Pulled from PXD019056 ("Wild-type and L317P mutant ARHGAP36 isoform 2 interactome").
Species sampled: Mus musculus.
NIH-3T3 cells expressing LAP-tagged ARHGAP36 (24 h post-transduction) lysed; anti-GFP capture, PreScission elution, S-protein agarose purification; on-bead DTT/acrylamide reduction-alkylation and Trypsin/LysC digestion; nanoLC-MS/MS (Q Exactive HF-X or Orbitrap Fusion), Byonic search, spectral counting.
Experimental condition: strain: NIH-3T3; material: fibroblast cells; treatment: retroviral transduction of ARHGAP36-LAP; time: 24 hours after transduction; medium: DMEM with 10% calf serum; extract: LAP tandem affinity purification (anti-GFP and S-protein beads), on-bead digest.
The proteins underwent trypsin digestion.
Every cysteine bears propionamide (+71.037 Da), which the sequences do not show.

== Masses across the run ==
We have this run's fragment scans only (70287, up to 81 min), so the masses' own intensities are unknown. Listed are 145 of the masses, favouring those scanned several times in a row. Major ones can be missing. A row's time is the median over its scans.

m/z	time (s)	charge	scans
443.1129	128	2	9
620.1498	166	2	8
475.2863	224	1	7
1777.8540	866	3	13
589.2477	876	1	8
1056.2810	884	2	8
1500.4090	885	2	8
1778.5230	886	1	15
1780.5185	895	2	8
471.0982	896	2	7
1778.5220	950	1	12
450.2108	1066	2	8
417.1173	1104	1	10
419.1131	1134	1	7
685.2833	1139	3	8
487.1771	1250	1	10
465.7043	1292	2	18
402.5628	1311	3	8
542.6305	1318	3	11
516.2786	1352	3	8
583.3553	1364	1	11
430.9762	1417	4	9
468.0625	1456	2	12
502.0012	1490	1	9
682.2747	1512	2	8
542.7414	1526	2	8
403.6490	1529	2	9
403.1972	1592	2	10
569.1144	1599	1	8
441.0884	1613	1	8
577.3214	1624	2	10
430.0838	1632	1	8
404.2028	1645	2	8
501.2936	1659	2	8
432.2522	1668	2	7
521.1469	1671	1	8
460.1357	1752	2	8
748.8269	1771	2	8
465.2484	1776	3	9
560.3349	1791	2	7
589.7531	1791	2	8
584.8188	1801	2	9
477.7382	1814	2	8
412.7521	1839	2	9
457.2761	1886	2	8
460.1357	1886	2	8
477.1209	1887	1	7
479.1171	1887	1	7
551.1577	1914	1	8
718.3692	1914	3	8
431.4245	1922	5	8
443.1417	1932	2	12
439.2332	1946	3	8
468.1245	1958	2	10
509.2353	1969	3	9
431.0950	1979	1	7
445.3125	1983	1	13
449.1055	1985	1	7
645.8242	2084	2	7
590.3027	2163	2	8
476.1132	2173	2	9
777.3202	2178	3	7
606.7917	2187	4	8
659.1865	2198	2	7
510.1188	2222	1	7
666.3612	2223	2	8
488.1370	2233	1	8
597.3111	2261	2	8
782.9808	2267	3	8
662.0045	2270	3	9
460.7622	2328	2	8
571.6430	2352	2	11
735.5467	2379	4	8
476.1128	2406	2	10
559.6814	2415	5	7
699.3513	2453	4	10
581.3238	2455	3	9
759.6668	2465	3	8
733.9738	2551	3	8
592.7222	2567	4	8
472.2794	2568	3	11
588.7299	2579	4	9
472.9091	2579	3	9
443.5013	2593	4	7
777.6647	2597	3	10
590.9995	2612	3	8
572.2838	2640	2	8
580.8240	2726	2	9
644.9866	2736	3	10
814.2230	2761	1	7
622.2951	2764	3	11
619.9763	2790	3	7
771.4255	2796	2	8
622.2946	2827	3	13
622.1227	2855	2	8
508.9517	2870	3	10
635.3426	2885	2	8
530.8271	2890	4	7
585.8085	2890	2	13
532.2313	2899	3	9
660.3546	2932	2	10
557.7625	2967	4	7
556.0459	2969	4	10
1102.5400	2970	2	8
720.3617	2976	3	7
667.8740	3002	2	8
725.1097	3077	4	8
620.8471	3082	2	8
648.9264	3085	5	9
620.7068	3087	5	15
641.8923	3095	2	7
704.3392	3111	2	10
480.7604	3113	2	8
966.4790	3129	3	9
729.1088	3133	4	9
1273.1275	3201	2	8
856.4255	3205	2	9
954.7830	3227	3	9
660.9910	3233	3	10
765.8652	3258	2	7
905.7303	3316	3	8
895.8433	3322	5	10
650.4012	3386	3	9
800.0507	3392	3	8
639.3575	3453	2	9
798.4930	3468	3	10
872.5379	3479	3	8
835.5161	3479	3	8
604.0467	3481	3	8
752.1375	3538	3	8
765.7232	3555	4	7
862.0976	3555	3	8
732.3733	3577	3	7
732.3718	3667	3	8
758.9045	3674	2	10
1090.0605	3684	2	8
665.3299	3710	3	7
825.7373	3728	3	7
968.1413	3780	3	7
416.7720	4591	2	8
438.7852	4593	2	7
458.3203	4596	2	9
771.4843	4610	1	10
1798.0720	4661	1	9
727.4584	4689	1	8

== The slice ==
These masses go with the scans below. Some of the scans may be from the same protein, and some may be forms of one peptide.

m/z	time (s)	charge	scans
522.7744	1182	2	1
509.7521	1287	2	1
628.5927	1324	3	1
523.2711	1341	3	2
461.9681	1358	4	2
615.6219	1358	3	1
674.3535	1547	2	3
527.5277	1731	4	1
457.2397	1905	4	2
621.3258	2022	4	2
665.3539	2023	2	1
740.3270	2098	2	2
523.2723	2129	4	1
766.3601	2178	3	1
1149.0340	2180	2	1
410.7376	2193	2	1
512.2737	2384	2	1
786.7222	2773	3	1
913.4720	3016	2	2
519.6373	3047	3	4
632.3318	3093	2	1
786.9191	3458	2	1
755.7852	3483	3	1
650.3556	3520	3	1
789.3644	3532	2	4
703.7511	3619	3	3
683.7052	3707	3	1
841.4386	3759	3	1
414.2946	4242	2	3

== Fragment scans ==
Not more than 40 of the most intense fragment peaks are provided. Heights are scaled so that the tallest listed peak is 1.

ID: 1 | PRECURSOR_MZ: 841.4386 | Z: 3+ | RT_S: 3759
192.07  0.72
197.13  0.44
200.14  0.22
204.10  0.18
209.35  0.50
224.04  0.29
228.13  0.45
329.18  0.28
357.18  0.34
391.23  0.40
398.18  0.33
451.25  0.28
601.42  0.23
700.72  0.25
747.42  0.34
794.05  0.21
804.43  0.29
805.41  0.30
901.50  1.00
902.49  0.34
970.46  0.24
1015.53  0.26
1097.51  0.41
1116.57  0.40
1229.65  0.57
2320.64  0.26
Suggested sequence: GGLELGDAGAAGQPVLTNPWNIMIK
Estimated probability: 90%
Lower-ranked matches: nothing close
Protein: Deoxynucleotidyltransferase terminal-interacting protein 1 (Dnttip1, Q99LB0)
Explained peaks: 391.23 -> y3; 804.43 -> y6; 901.50 -> y7; 451.25 -> y7 2+; 1015.53 -> y8; 1116.57 -> y9; 1229.65 -> y10; 228.13 -> b3; 357.18 -> b4; 1097.51 -> b13; 200.14 -> a3; 329.18 -> a4; 197.13 -> internal-PV; 398.18 -> internal-NPW

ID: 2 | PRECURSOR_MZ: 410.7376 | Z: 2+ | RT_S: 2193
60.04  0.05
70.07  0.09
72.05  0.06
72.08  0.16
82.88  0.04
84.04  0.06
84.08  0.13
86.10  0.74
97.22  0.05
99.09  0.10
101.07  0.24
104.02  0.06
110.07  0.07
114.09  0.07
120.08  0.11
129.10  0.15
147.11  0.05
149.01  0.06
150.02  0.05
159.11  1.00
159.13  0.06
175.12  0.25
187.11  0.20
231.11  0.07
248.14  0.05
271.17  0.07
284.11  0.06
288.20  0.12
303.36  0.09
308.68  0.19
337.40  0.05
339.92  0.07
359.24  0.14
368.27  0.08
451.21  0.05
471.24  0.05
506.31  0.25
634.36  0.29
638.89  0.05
Suggested sequence: SVQFALR
Estimated probability: 99%
Lower-ranked matches: nothing close
Protein: Periphilin-1 (Pphln1, Q8K2H1)
Explained peaks: 175.12 -> y1; 288.20 -> y2; 359.24 -> y3; 506.31 -> y4; 634.36 -> y5; 187.11 -> b2; 271.17 -> y2-NH3; 60.04 -> a1; 159.11 -> a2; 72.08 -> immonium V; 84.04 -> immonium Q-NH3; 86.10 -> immonium L/I; 101.07 -> immonium Q; 120.08 -> immonium F

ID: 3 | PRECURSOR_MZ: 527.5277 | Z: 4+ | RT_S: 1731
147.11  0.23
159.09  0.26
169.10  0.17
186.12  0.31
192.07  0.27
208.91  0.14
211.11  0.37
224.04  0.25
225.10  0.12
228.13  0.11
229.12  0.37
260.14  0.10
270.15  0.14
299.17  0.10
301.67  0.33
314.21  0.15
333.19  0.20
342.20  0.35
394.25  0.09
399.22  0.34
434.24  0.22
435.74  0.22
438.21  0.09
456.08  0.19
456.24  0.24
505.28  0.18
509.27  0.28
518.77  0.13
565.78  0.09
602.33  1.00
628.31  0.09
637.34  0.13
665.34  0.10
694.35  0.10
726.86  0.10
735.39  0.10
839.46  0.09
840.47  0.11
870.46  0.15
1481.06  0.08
Suggested sequence: QGLLDKHGKPTDNTPATWK
Estimated probability: 90%
Lower-ranked matches: nothing close
Protein: H/ACA ribonucleoprotein complex subunit DKC1 (Dkc1, Q9ESX5)
Explained peaks: 147.11 -> y1; 333.19 -> y2; 434.24 -> y3; 505.28 -> y4; 602.33 -> y5; 301.67 -> y5 2+; 565.78 -> y10 2+; 726.86 -> y13 2+; 299.17 -> b3; 394.25 -> b4-H2O; 509.27 -> b5-H2O; 637.34 -> b12-NH3 2+; 694.35 -> b13-NH3 2+; 169.10 -> internal-PA; 186.12 -> internal-GK; 229.12 -> internal-LD; 270.15 -> internal-TPA; 342.20 -> internal-LLD; 399.22 -> internal-GLLD; 438.21 -> internal-DKHG; 159.09 -> immonium W

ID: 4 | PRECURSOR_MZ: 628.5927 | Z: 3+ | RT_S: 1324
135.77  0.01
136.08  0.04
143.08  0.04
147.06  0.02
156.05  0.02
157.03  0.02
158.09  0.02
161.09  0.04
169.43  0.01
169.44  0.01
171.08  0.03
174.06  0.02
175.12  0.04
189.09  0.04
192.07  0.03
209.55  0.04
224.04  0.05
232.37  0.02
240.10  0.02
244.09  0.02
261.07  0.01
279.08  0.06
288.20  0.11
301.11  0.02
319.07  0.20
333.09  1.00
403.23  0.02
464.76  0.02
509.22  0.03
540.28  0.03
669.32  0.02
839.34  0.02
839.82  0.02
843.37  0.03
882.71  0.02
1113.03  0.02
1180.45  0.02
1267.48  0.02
Suggested sequence: STQDGQSYCCEHDLR
Estimated probability: 99%
Lower-ranked matches: nothing close
Protein: Histone-lysine N-methyltransferase NSD2 (Nsd2, Q8BVE8)
Explained peaks: 175.12 -> y1; 288.20 -> y2; 403.23 -> y3; 540.28 -> y4; 669.32 -> y5; 843.37 -> y6; 509.22 -> y7 2+; 189.09 -> b2; 158.09 -> y1-NH3; 839.34 -> y13-H2O 2+; 839.82 -> y13-NH3 2+; 171.08 -> b2-H2O; 161.09 -> a2; 301.11 -> internal-QDG; 136.08 -> immonium Y

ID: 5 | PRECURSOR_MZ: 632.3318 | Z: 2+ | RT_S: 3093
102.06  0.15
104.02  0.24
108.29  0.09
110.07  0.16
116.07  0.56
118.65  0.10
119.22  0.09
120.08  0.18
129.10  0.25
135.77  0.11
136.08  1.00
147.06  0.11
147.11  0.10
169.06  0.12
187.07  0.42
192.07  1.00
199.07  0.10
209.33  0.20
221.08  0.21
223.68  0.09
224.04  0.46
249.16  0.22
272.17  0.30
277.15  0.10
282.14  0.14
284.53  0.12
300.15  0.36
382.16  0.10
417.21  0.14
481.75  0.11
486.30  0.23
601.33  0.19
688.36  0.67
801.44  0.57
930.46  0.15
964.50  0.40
Suggested sequence: EGLYLSDTLPR
Estimated probability: 99%
Lower-ranked matches: nothing close
Protein: Pleckstrin homology-like domain family B member 2 (Phldb2, Q8K1N2)
Explained peaks: 272.17 -> y2; 486.30 -> y4; 601.33 -> y5; 688.36 -> y6; 801.44 -> y7; 964.50 -> y8; 187.07 -> b2; 300.15 -> b3; 169.06 -> b2-H2O; 282.14 -> b3-H2O; 102.06 -> a1; 249.16 -> internal-LY-CO; 277.15 -> internal-LY; 136.08 -> immonium Y

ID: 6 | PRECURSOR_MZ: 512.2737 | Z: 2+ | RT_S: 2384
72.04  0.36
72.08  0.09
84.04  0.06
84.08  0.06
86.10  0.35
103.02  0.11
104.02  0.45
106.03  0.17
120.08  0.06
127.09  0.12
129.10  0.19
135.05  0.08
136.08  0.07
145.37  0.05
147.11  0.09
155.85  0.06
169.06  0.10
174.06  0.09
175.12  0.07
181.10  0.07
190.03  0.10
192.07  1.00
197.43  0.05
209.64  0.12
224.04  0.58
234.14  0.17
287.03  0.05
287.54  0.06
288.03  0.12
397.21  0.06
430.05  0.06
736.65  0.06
Suggested sequence: unknown

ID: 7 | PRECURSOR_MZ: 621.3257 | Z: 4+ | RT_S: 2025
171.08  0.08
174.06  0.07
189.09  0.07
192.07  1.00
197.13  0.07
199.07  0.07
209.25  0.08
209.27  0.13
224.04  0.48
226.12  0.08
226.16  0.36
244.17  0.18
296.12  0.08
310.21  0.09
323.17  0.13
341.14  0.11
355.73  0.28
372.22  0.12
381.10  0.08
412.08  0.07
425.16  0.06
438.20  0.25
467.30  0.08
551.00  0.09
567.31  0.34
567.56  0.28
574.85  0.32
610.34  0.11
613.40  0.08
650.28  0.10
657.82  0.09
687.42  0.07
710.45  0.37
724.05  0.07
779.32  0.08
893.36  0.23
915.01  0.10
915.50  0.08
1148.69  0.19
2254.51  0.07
Suggested sequence: ESPPQDPDENPKPVLEPLKGAPK
Estimated probability: 90%
Lower-ranked matches: nothing close
Protein: Obscurin-like protein 1 (Obsl1, D3YYU8)
Explained peaks: 244.17 -> y2; 372.22 -> y4; 613.40 -> y6; 710.45 -> y7; 355.73 -> y7 2+; 1148.69 -> y11; 574.85 -> y11 2+; 687.42 -> y13 2+; 915.01 -> y17 2+; 610.34 -> y17 3+; 567.31 -> y21 4+; 226.16 -> y2-H2O; 199.07 -> b2-H2O; 296.12 -> b3-H2O; 189.09 -> a2; 226.12 -> internal-GAP; 310.21 -> internal-PVL; 323.17 -> internal-PPQ; 341.14 -> internal-PQD; 438.20 -> internal-PPQD; 467.30 -> internal-PLKGA; 650.28 -> internal-PPQDPD; 567.56 -> y21 4+ isotope

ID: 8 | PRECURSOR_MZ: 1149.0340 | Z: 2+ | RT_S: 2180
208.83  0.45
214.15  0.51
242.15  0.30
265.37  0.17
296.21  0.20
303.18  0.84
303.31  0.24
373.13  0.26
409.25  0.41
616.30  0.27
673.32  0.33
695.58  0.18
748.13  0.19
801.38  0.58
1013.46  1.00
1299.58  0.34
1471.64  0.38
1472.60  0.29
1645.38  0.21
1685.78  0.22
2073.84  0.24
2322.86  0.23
Suggested sequence: QILAADDVGDASQPDGAGPTDQR
Estimated probability: 90%
Lower-ranked matches: nothing close
Protein: Zinc finger and BTB domain-containing protein 7A (Zbtb7a, O88939)
Explained peaks: 303.18 -> y2; 616.30 -> y5; 673.32 -> y6; 801.38 -> y8; 1013.46 -> y10; 1299.58 -> y13; 1471.64 -> y15; 242.15 -> b2; 409.25 -> b4-NH3; 214.15 -> a2; 373.13 -> internal-AADD

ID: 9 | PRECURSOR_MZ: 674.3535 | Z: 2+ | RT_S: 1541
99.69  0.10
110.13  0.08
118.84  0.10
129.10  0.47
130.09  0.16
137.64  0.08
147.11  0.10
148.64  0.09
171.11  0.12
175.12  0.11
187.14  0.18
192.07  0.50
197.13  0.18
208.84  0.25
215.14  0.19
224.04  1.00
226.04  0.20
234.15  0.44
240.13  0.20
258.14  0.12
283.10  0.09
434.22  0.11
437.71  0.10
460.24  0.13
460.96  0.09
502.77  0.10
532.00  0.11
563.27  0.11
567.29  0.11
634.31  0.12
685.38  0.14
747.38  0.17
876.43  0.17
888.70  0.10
Suggested sequence: LTEKELAEAESK
Estimated probability: 99%
Lower-ranked matches: nothing close
Protein: Periphilin-1 (Pphln1, Q8K2H1)
Explained peaks: 147.11 -> y1; 234.15 -> y2; 434.22 -> y4; 563.27 -> y5; 634.31 -> y6; 747.38 -> y7; 876.43 -> y8; 502.77 -> y9 2+; 567.29 -> y10 2+; 215.14 -> b2; 129.10 -> y1-H2O; 130.09 -> y1-NH3; 197.13 -> b2-H2O; 187.14 -> a2

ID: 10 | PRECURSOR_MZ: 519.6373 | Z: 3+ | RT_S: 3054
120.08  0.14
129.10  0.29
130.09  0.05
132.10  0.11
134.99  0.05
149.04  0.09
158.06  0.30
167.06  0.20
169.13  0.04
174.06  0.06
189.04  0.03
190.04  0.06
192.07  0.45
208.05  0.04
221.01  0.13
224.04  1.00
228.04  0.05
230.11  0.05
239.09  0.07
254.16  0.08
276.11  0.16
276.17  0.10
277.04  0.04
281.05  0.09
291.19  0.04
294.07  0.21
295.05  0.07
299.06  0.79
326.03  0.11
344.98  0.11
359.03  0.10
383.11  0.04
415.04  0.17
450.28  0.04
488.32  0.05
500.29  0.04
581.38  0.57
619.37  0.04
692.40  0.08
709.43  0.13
Suggested sequence: FKVLMTQQPRPVL
Estimated probability: 99%
Lower-ranked matches: nothing close
Protein: H/ACA ribonucleoprotein complex subunit 3 (Nop10, Q9CQS2)
Explained peaks: 132.10 -> y1; 581.38 -> y5; 291.19 -> y5 2+; 709.43 -> y6; 276.17 -> b2; 488.32 -> b4; 619.37 -> b5; 692.40 -> y6-NH3; 450.28 -> internal-PRPV; 120.08 -> immonium F

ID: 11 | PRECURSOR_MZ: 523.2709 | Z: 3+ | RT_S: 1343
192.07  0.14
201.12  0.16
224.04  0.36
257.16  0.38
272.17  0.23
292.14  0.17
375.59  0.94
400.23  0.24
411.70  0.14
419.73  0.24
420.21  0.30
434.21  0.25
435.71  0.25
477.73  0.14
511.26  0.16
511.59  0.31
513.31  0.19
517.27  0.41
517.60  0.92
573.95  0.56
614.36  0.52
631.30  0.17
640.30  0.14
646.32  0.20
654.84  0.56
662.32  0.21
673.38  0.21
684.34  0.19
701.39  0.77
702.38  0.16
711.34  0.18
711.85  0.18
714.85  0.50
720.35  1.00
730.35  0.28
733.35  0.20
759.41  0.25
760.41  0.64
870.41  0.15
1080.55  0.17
Suggested sequence: KMNLQDHSTLQPR
Estimated probability: 99%
Lower-ranked matches: nothing close
Protein: Pleckstrin homology-like domain family B member 2 (Phldb2, Q8K1N2)
Explained peaks: 272.17 -> y2; 400.23 -> y3; 513.31 -> y4; 257.16 -> y4 2+; 614.36 -> y5; 701.39 -> y6; 419.73 -> y7 2+; 654.84 -> y11 2+; 720.35 -> y12 2+; 730.35 -> b6; 434.21 -> b7 2+; 477.73 -> b8 2+; 646.32 -> y11-NH3 2+; 711.34 -> y12-H2O 2+; 711.85 -> y12-NH3 2+; 517.27 -> precursor-H2O 3+; 517.60 -> precursor-NH3 3+
Likely co-fragmented peptide: YGSALASAGDPGHPNHPLHASQNSAR (5+, m/z 523.25): 662.32 -> y6; 733.35 -> y7; 870.41 -> y8; 1080.55 -> y10

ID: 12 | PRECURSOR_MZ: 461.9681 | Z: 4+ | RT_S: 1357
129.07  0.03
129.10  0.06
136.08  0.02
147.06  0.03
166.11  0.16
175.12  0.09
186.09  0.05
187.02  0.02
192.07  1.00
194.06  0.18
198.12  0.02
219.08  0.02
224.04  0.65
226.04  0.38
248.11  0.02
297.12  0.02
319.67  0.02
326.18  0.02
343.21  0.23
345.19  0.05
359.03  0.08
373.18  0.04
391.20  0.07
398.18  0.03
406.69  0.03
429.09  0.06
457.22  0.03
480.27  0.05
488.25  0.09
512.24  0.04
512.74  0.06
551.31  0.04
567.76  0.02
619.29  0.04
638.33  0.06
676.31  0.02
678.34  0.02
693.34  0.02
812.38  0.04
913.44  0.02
Suggested sequence: KFDPMGQQTCSAHPAR
Estimated probability: 99%
Lower-ranked matches: nothing close
Protein: H/ACA ribonucleoprotein complex subunit 3 (Nop10, Q9CQS2)
Explained peaks: 175.12 -> y1; 343.21 -> y3; 480.27 -> y4; 551.31 -> y5; 638.33 -> y6; 319.67 -> y6 2+; 812.38 -> y7; 406.69 -> y7 2+; 913.44 -> y8; 457.22 -> y8 2+; 391.20 -> b3; 488.25 -> b4; 619.29 -> b5; 676.31 -> b6; 326.18 -> y3-NH3; 398.18 -> y7-NH3 2+; 512.24 -> y9-H2O 2+; 512.74 -> y9-NH3 2+; 373.18 -> b3-H2O

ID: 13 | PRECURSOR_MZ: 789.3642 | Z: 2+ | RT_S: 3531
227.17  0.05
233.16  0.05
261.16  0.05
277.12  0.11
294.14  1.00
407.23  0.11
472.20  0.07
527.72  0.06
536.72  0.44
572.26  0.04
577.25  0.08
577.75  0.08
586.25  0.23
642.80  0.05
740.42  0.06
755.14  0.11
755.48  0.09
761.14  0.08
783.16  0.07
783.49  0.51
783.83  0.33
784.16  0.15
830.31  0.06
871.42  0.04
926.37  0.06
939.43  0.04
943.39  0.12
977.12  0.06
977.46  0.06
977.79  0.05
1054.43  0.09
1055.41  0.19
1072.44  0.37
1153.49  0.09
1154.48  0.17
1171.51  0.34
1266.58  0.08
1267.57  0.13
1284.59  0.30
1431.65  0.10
Suggested sequence: unknown

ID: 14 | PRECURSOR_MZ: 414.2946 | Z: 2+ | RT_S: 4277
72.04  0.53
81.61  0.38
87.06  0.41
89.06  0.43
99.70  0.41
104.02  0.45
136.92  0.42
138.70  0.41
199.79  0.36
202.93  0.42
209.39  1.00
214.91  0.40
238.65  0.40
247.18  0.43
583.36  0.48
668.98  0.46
Suggested sequence: AVLKRIK
Estimated probability: 35%
Lower-ranked matches: nothing close
Protein: Calcium/calmodulin-dependent protein kinase type 1G (Camk1g, Q91VB2) (or a close relative), if the peptide is right
Explained peaks: no assignments

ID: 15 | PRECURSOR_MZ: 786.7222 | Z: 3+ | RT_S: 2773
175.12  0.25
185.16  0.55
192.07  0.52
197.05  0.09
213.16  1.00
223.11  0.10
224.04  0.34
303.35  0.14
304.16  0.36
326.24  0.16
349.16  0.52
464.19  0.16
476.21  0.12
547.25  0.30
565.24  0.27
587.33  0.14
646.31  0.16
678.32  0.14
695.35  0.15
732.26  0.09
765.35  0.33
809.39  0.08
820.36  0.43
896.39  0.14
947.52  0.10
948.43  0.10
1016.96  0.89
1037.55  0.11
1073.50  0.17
Suggested sequence: LVLPAARPSDGGEFQCVAGDER
Estimated probability: 90%
Lower-ranked matches: nothing close
Protein: Obscurin-like protein 1 (Obsl1, D3YYU8)
Explained peaks: 175.12 -> y1; 304.16 -> y2; 476.21 -> y4; 547.25 -> y5; 646.31 -> y6; 820.36 -> y7; 948.43 -> y8; 1016.96 -> y19 2+; 1073.50 -> y20 2+; 213.16 -> b2; 326.24 -> b3; 185.16 -> a2

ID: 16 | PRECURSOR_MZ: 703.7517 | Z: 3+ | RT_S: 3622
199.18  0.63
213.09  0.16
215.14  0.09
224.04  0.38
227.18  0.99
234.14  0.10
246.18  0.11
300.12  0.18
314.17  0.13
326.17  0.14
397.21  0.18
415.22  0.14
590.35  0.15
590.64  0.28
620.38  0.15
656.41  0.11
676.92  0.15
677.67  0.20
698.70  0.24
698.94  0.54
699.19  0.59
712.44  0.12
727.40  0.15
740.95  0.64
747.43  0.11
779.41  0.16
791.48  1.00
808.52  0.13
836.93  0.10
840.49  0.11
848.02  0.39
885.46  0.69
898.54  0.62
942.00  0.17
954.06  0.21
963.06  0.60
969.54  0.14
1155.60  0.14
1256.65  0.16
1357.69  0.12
Suggested sequence: ALETLTGALFQRPPLIAAVK
Estimated probability: 99%
Lower-ranked matches: nothing close
Protein: H/ACA ribonucleoprotein complex subunit DKC1 (Dkc1, Q9ESX5)
Explained peaks: 246.18 -> y2; 808.52 -> y8; 620.38 -> y11 2+; 676.92 -> y12 2+; 712.44 -> y13 2+; 740.95 -> y14 2+; 791.48 -> y15 2+; 848.02 -> y16 2+; 898.54 -> y17 2+; 963.06 -> y18 2+; 314.17 -> b3; 415.22 -> b4; 954.06 -> y18-H2O 2+; 397.21 -> b4-H2O; 199.18 -> internal-LI-CO; 215.14 -> internal-TL; 227.18 -> internal-LI

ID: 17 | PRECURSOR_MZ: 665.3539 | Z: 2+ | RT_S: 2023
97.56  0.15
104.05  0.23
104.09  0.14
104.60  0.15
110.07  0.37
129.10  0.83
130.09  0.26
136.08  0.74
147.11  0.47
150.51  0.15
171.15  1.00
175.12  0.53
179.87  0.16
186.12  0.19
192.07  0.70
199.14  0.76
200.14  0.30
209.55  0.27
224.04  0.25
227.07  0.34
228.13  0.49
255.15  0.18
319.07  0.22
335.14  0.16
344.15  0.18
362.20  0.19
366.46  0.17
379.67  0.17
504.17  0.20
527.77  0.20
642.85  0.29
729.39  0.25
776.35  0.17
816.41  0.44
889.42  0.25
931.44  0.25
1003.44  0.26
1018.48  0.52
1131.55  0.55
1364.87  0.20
Suggested sequence: VVLSDSPQLSER
Estimated probability: 99%
Lower-ranked matches: nothing close
Protein: HAUS augmin-like complex, subunit 6 (Haus6, Q6NV99)
Explained peaks: 175.12 -> y1; 729.39 -> y6; 816.41 -> y7; 931.44 -> y8; 1018.48 -> y9; 1131.55 -> y10; 199.14 -> b2; 171.15 -> a2

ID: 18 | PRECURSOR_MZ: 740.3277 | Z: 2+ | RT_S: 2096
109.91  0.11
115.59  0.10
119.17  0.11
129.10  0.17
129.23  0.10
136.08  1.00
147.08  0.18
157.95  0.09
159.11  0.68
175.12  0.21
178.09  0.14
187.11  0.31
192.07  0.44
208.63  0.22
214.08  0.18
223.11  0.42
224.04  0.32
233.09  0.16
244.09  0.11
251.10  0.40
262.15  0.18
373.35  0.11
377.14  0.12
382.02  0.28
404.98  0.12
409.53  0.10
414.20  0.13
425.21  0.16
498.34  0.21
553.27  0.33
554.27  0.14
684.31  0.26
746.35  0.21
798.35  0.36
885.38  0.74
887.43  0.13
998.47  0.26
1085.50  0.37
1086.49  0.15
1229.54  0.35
Suggested sequence: YSGSSLSNMGAYSR
Estimated probability: 99%
Lower-ranked matches: nothing close
Protein: Pleckstrin homology-like domain family B member 2 (Phldb2, Q8K1N2)
Explained peaks: 175.12 -> y1; 262.15 -> y2; 425.21 -> y3; 553.27 -> y5; 684.31 -> y6; 798.35 -> y7; 885.38 -> y8; 998.47 -> y9; 1085.50 -> y10; 1229.54 -> y12; 251.10 -> b2; 233.09 -> b2-H2O; 377.14 -> b4-H2O; 223.11 -> a2; 136.08 -> immonium Y

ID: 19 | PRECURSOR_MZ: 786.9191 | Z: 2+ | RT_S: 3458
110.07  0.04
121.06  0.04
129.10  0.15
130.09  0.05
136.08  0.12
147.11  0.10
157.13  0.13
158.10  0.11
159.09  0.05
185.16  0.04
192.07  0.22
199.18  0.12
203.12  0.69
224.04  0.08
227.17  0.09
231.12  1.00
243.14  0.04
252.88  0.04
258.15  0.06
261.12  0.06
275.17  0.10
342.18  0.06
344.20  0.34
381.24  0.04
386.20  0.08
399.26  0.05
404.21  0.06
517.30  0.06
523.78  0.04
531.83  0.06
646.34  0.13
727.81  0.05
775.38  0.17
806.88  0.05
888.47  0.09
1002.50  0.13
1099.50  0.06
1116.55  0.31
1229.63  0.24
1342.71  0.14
Suggested sequence: MVILNNLEELEQK
Estimated probability: 99%
Lower-ranked matches: nothing close
Protein: Pleckstrin homology-like domain family B member 2 (Phldb2, Q8K1N2)
Explained peaks: 147.11 -> y1; 275.17 -> y2; 404.21 -> y3; 517.30 -> y4; 646.34 -> y5; 775.38 -> y6; 888.47 -> y7; 1002.50 -> y8; 1116.55 -> y9; 1229.63 -> y10; 1342.71 -> y11; 231.12 -> b2; 344.20 -> b3; 129.10 -> y1-H2O; 130.09 -> y1-NH3; 258.15 -> y2-NH3; 386.20 -> y3-H2O; 203.12 -> a2; 199.18 -> internal-IL-CO; 227.17 -> internal-IL; 342.18 -> internal-LNN

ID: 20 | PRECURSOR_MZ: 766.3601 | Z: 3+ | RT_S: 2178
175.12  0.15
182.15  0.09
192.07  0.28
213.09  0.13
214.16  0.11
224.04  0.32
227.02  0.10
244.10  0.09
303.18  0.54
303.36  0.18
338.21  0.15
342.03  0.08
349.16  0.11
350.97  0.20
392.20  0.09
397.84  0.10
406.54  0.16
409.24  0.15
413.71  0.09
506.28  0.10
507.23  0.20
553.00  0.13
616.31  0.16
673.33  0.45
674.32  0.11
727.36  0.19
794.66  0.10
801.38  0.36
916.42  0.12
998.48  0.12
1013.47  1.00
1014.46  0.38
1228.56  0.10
Same neutral mass as scan 8, at another charge and at about the same time. The peaks in common include scan 8's y2, y5, y6, y8 and y10.
Suggested sequence: QILAADDVGDASQPDGAGPTDQR
Estimated probability: 90%
Lower-ranked matches: nothing close
Protein: Zinc finger and BTB domain-containing protein 7A (Zbtb7a, O88939)
Explained peaks: 175.12 -> y1; 303.18 -> y2; 616.31 -> y5; 673.33 -> y6; 801.38 -> y8; 916.42 -> y9; 1013.47 -> y10; 507.23 -> y10 2+; 1228.56 -> y12; 998.48 -> b10; 338.21 -> b3-NH3; 409.24 -> b4-NH3; 214.16 -> a2; 213.09 -> internal-PD

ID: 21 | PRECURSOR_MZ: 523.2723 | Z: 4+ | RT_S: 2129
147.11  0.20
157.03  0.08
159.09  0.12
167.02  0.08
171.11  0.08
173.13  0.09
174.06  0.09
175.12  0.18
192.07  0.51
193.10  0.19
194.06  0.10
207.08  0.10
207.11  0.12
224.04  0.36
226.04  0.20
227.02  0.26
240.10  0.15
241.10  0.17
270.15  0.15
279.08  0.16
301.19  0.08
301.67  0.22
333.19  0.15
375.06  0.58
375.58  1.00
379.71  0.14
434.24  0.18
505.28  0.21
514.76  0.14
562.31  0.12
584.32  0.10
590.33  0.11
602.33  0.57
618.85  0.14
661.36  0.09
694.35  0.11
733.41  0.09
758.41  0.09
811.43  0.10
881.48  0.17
Against scan 3, this peptide measures about 17.02 Da lighter. Recurring here: that scan's y1, y2, y3, y4, y5 and y5 2+.
Suggested sequence: (pyro)-QGLLDKHGKPTDNTPATWK
Estimated probability: 90%
Lower-ranked matches: nothing close
Protein: H/ACA ribonucleoprotein complex subunit DKC1 (Dkc1, Q9ESX5)
Explained peaks: 147.11 -> y1; 333.19 -> y2; 434.24 -> y3; 505.28 -> y4; 602.33 -> y5; 301.67 -> y5 2+; 694.35 -> b13 2+; 584.32 -> y5-H2O; 270.15 -> internal-TPA; 159.09 -> immonium W

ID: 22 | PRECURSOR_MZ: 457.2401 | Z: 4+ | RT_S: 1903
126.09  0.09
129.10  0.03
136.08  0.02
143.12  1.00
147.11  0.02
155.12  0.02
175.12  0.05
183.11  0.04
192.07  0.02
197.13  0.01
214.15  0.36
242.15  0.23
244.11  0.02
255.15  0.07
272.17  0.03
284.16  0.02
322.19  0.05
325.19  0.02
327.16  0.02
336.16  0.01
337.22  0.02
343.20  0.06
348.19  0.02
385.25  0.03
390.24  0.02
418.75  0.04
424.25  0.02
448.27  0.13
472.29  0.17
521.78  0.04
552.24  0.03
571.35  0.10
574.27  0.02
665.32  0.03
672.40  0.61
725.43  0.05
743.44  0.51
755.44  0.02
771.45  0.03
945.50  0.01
Suggested sequence: TAHYTPLPCGSNPLKR
Estimated probability: 90%
Lower-ranked matches: nothing close
Protein: H/ACA ribonucleoprotein complex subunit DKC1 (Dkc1, Q9ESX5)
Explained peaks: 175.12 -> y1; 771.45 -> y7; 945.50 -> y8; 521.78 -> y9 2+; 348.19 -> y9 3+; 574.27 -> b5; 336.16 -> b6 2+; 327.16 -> b6-H2O 2+; 136.08 -> immonium Y

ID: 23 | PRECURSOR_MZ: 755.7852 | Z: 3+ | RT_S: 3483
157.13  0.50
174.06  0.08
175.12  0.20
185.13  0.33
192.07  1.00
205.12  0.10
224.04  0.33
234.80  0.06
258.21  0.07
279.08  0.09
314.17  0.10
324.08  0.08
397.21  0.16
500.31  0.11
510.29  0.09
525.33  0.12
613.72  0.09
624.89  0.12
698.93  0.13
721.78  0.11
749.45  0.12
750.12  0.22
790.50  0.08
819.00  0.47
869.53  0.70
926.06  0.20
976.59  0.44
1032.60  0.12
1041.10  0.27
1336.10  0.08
Relative to scan 16, this peptide measures about 156.10 Da heavier. The peaks in common include that scan's b3. Moved by the same mass, divided by the ion's charge: scan 16's y13 2+ to 790.50 (y14 2+ here), y14 2+ to 819.00 (y15 2+ here), y15 2+ to 869.53 (y16 2+ here), y16 2+ to 926.06 (y17 2+ here), y17 2+ to 976.59 (y18 2+ here).
Suggested sequence: ALETLTGALFQRPPLIAAVKR
Estimated probability: 90%
Lower-ranked matches: nothing close
Protein: H/ACA ribonucleoprotein complex subunit DKC1 (Dkc1, Q9ESX5)
Explained peaks: 175.12 -> y1; 624.89 -> y11 2+; 790.50 -> y14 2+; 819.00 -> y15 2+; 869.53 -> y16 2+; 926.06 -> y17 2+; 976.59 -> y18 2+; 1041.10 -> y19 2+; 185.13 -> b2; 314.17 -> b3; 1032.60 -> y19-NH3 2+; 397.21 -> b4-H2O; 510.29 -> b5-H2O; 157.13 -> a2

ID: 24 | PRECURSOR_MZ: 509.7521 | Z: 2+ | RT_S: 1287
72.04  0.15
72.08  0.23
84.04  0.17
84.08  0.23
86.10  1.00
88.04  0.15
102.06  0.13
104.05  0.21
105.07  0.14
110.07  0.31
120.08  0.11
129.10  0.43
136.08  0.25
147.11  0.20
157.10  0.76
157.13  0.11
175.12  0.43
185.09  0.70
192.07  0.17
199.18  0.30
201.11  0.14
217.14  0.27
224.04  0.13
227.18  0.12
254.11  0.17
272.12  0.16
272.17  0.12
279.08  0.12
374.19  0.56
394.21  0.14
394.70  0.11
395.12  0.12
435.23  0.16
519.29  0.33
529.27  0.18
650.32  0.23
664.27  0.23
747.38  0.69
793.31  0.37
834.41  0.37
Suggested sequence: SPSPMGTSVR
Estimated probability: 99%
Lower-ranked matches: nothing close
Protein: Pleckstrin homology-like domain family B member 2 (Phldb2, Q8K1N2)
Explained peaks: 175.12 -> y1; 519.29 -> y5; 650.32 -> y6; 747.38 -> y7; 374.19 -> y7 2+; 834.41 -> y8; 185.09 -> b2; 272.12 -> b3; 254.11 -> b3-H2O; 157.10 -> a2; 72.08 -> immonium V; 104.05 -> immonium M

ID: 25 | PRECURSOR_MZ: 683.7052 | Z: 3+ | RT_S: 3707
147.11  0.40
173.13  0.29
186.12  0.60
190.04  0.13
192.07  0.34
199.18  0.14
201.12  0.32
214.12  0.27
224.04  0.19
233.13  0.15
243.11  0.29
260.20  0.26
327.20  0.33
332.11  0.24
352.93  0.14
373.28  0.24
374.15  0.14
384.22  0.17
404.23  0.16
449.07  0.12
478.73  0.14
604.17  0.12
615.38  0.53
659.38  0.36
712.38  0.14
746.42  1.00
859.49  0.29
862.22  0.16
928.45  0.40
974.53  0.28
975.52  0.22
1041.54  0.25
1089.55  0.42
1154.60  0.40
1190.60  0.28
Suggested sequence: FKQVGVSLTDDLMNQLLK
Estimated probability: 99%
Lower-ranked matches: nothing close
Protein: FAST kinase domain-containing protein 5, mitochondrial (Fastkd5, Q7TMV3)
Explained peaks: 147.11 -> y1; 260.20 -> y2; 373.28 -> y3; 615.38 -> y5; 974.53 -> y8; 1089.55 -> y9; 404.23 -> b3; 659.38 -> b6; 746.42 -> b7; 859.49 -> b8; 1190.60 -> b11; 173.13 -> internal-SL-CO; 201.12 -> internal-SL; 243.11 -> internal-NQ; 332.11 -> internal-TDD; 374.15 -> internal-MNQ; 384.22 -> internal-QVGV

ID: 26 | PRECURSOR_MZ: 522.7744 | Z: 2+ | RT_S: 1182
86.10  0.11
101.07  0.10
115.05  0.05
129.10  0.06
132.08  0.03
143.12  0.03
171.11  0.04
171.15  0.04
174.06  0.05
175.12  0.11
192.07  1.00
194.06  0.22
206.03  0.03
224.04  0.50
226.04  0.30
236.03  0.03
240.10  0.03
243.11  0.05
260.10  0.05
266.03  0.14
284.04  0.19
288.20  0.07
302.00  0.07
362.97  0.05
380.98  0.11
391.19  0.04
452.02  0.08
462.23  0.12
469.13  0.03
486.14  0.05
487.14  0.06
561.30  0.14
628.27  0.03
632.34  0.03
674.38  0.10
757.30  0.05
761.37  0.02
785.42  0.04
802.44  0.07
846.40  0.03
Suggested sequence: GGQQLVASER
Estimated probability: 99%
Lower-ranked matches: nothing close
Protein: Obscurin-like protein 1 (Obsl1, D3YYU8)
Explained peaks: 175.12 -> y1; 391.19 -> y3; 462.23 -> y4; 561.30 -> y5; 674.38 -> y6; 802.44 -> y7; 115.05 -> b2; 243.11 -> b3; 86.10 -> immonium L/I; 101.07 -> immonium Q

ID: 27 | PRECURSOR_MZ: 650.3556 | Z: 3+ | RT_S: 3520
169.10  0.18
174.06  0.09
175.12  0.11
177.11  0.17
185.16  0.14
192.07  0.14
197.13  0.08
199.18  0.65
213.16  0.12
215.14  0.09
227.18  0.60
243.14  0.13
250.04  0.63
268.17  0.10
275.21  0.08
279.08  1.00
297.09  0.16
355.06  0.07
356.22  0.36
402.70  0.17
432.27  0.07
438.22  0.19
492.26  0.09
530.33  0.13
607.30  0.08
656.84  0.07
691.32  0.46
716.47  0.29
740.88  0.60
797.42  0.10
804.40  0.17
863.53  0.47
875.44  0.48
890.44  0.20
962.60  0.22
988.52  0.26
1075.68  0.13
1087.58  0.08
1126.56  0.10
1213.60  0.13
Suggested sequence: LLEIPAVSHVCADLLER
Estimated probability: 99%
Lower-ranked matches: nothing close
Protein: Zinc finger and BTB domain-containing protein 7A (Zbtb7a, O88939)
Explained peaks: 175.12 -> y1; 530.33 -> y4; 890.44 -> y7; 1126.56 -> y9; 1213.60 -> y10; 607.30 -> y10 2+; 656.84 -> y11 2+; 740.88 -> y13 2+; 797.42 -> y14 2+; 227.18 -> b2; 356.22 -> b3; 199.18 -> a2; 268.17 -> internal-PAV; 492.26 -> internal-PAVSH

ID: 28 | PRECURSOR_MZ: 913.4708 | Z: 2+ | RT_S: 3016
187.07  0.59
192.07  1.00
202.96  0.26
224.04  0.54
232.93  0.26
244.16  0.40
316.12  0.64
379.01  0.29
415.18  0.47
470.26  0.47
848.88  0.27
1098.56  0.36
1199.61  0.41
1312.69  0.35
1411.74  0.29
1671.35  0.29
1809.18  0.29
Suggested sequence: GEEVVLTCQVGGLPEPK
Estimated probability: 99%
Lower-ranked matches: nothing close
Protein: Obscurin-like protein 1 (Obsl1, D3YYU8)
Explained peaks: 244.16 -> y2; 470.26 -> y4; 1098.56 -> y10; 1199.61 -> y11; 1312.69 -> y12; 1411.74 -> y13; 187.07 -> b2; 316.12 -> b3; 415.18 -> b4

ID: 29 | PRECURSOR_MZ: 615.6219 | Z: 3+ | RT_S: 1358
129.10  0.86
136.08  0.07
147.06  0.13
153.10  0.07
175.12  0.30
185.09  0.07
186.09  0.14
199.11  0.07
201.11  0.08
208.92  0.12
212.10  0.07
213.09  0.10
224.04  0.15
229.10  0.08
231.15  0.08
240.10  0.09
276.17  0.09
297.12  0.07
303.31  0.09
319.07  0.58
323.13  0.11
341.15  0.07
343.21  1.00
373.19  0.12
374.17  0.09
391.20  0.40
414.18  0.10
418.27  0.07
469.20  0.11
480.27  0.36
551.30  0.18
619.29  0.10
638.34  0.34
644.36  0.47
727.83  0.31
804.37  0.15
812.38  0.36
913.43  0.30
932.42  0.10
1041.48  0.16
Same neutral mass as scan 12, in a different charge state and at about the same time. The peaks in common include that scan's b5, y1, y3, y4, y5, y6, y7 and y8.
Suggested sequence: KFDPMGQQTCSAHPAR
Estimated probability: 99%
Lower-ranked matches: nothing close
Protein: H/ACA ribonucleoprotein complex subunit 3 (Nop10, Q9CQS2)
Explained peaks: 175.12 -> y1; 343.21 -> y3; 480.27 -> y4; 551.30 -> y5; 638.34 -> y6; 812.38 -> y7; 913.43 -> y8; 1041.48 -> y9; 727.83 -> y13 2+; 276.17 -> b2; 391.20 -> b3; 619.29 -> b5; 804.37 -> b7; 932.42 -> b8; 373.19 -> b3-H2O; 374.17 -> b3-NH3; 185.09 -> internal-DP-CO; 186.09 -> internal-GQ; 201.11 -> internal-PM-CO; 213.09 -> internal-DP; 229.10 -> internal-PM; 414.18 -> internal-PMGQ

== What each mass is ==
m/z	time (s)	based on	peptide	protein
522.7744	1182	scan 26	GGQQLVASER	Obsl1
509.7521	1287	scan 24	SPSPMGTSVR	Phldb2
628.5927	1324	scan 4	STQDGQSYCCEHDLR	Nsd2
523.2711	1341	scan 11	KMNLQDHSTLQPR	Phldb2
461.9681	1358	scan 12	KFDPMGQQTCSAHPAR	Nop10
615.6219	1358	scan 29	KFDPMGQQTCSAHPAR	Nop10
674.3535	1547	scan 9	LTEKELAEAESK	Pphln1
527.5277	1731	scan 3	QGLLDKHGKPTDNTPATWK	Dkc1
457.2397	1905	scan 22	TAHYTPLPCGSNPLKR	Dkc1
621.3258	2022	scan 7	ESPPQDPDENPKPVLEPLKGAPK	Obsl1
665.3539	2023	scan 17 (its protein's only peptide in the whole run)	VVLSDSPQLSER	Haus6 (rests on one peptide)
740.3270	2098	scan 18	YSGSSLSNMGAYSR	Phldb2
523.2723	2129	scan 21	(pyro)-QGLLDKHGKPTDNTPATWK	Dkc1
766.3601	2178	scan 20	QILAADDVGDASQPDGAGPTDQR	Zbtb7a
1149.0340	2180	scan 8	QILAADDVGDASQPDGAGPTDQR	Zbtb7a
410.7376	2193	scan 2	SVQFALR	Pphln1
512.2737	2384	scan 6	unassigned	-
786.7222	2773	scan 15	LVLPAARPSDGGEFQCVAGDER	Obsl1
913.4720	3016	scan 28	GEEVVLTCQVGGLPEPK	Obsl1
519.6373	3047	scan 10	FKVLMTQQPRPVL	Nop10
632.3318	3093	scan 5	EGLYLSDTLPR	Phldb2
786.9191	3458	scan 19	MVILNNLEELEQK	Phldb2
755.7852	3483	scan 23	ALETLTGALFQRPPLIAAVKR	Dkc1
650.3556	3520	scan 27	LLEIPAVSHVCADLLER	Zbtb7a
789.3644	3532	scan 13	unassigned	-
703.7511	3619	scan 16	ALETLTGALFQRPPLIAAVK	Dkc1
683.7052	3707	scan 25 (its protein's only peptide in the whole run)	FKQVGVSLTDDLMNQLLK	Fastkd5 (rests on one peptide)
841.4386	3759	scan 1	GGLELGDAGAAGQPVLTNPWNIMIK	Dnttip1
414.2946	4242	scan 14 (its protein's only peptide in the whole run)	AVLKRIK (only a guess)	Camk1g (or a close relative), if the peptide is right (rests on one peptide)

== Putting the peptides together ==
- Scans 2 and 9: 2 peptides of Periphilin-1 (Pphln1, Q8K2H1). These scans cover residues 238-249 and 343-349 of its 381 residues.
- Scans 3, 16, 21, 22 and 23: 4 peptides of H/ACA ribonucleoprotein complex subunit DKC1 (Dkc1, Q9ESX5). These scans cover residues 66-81, 172-192 and 395-413 of its 509 residues.
- Scans 5, 11, 18, 19 and 24: 5 peptides of Pleckstrin homology-like domain family B member 2 (Phldb2, Q8K1N2). These scans cover residues 71-80, 209-221, 240-253, 591-603 and 887-897 of its 1249 residues.
- Scans 7, 15, 26 and 28: 4 peptides of Obscurin-like protein 1 (Obsl1, D3YYU8). These scans cover residues 48-57, 142-158, 231-253 and 864-885 of its 1804 residues.
- Scans 8, 20 and 27: 2 peptides of Zinc finger and BTB domain-containing protein 7A (Zbtb7a, O88939). These scans cover residues 113-152 of its 569 residues.
- Scans 10, 12 and 29: 2 peptides of H/ACA ribonucleoprotein complex subunit 3 (Nop10, Q9CQS2). These scans cover residues 19-34 and 52-64 of its 64 residues.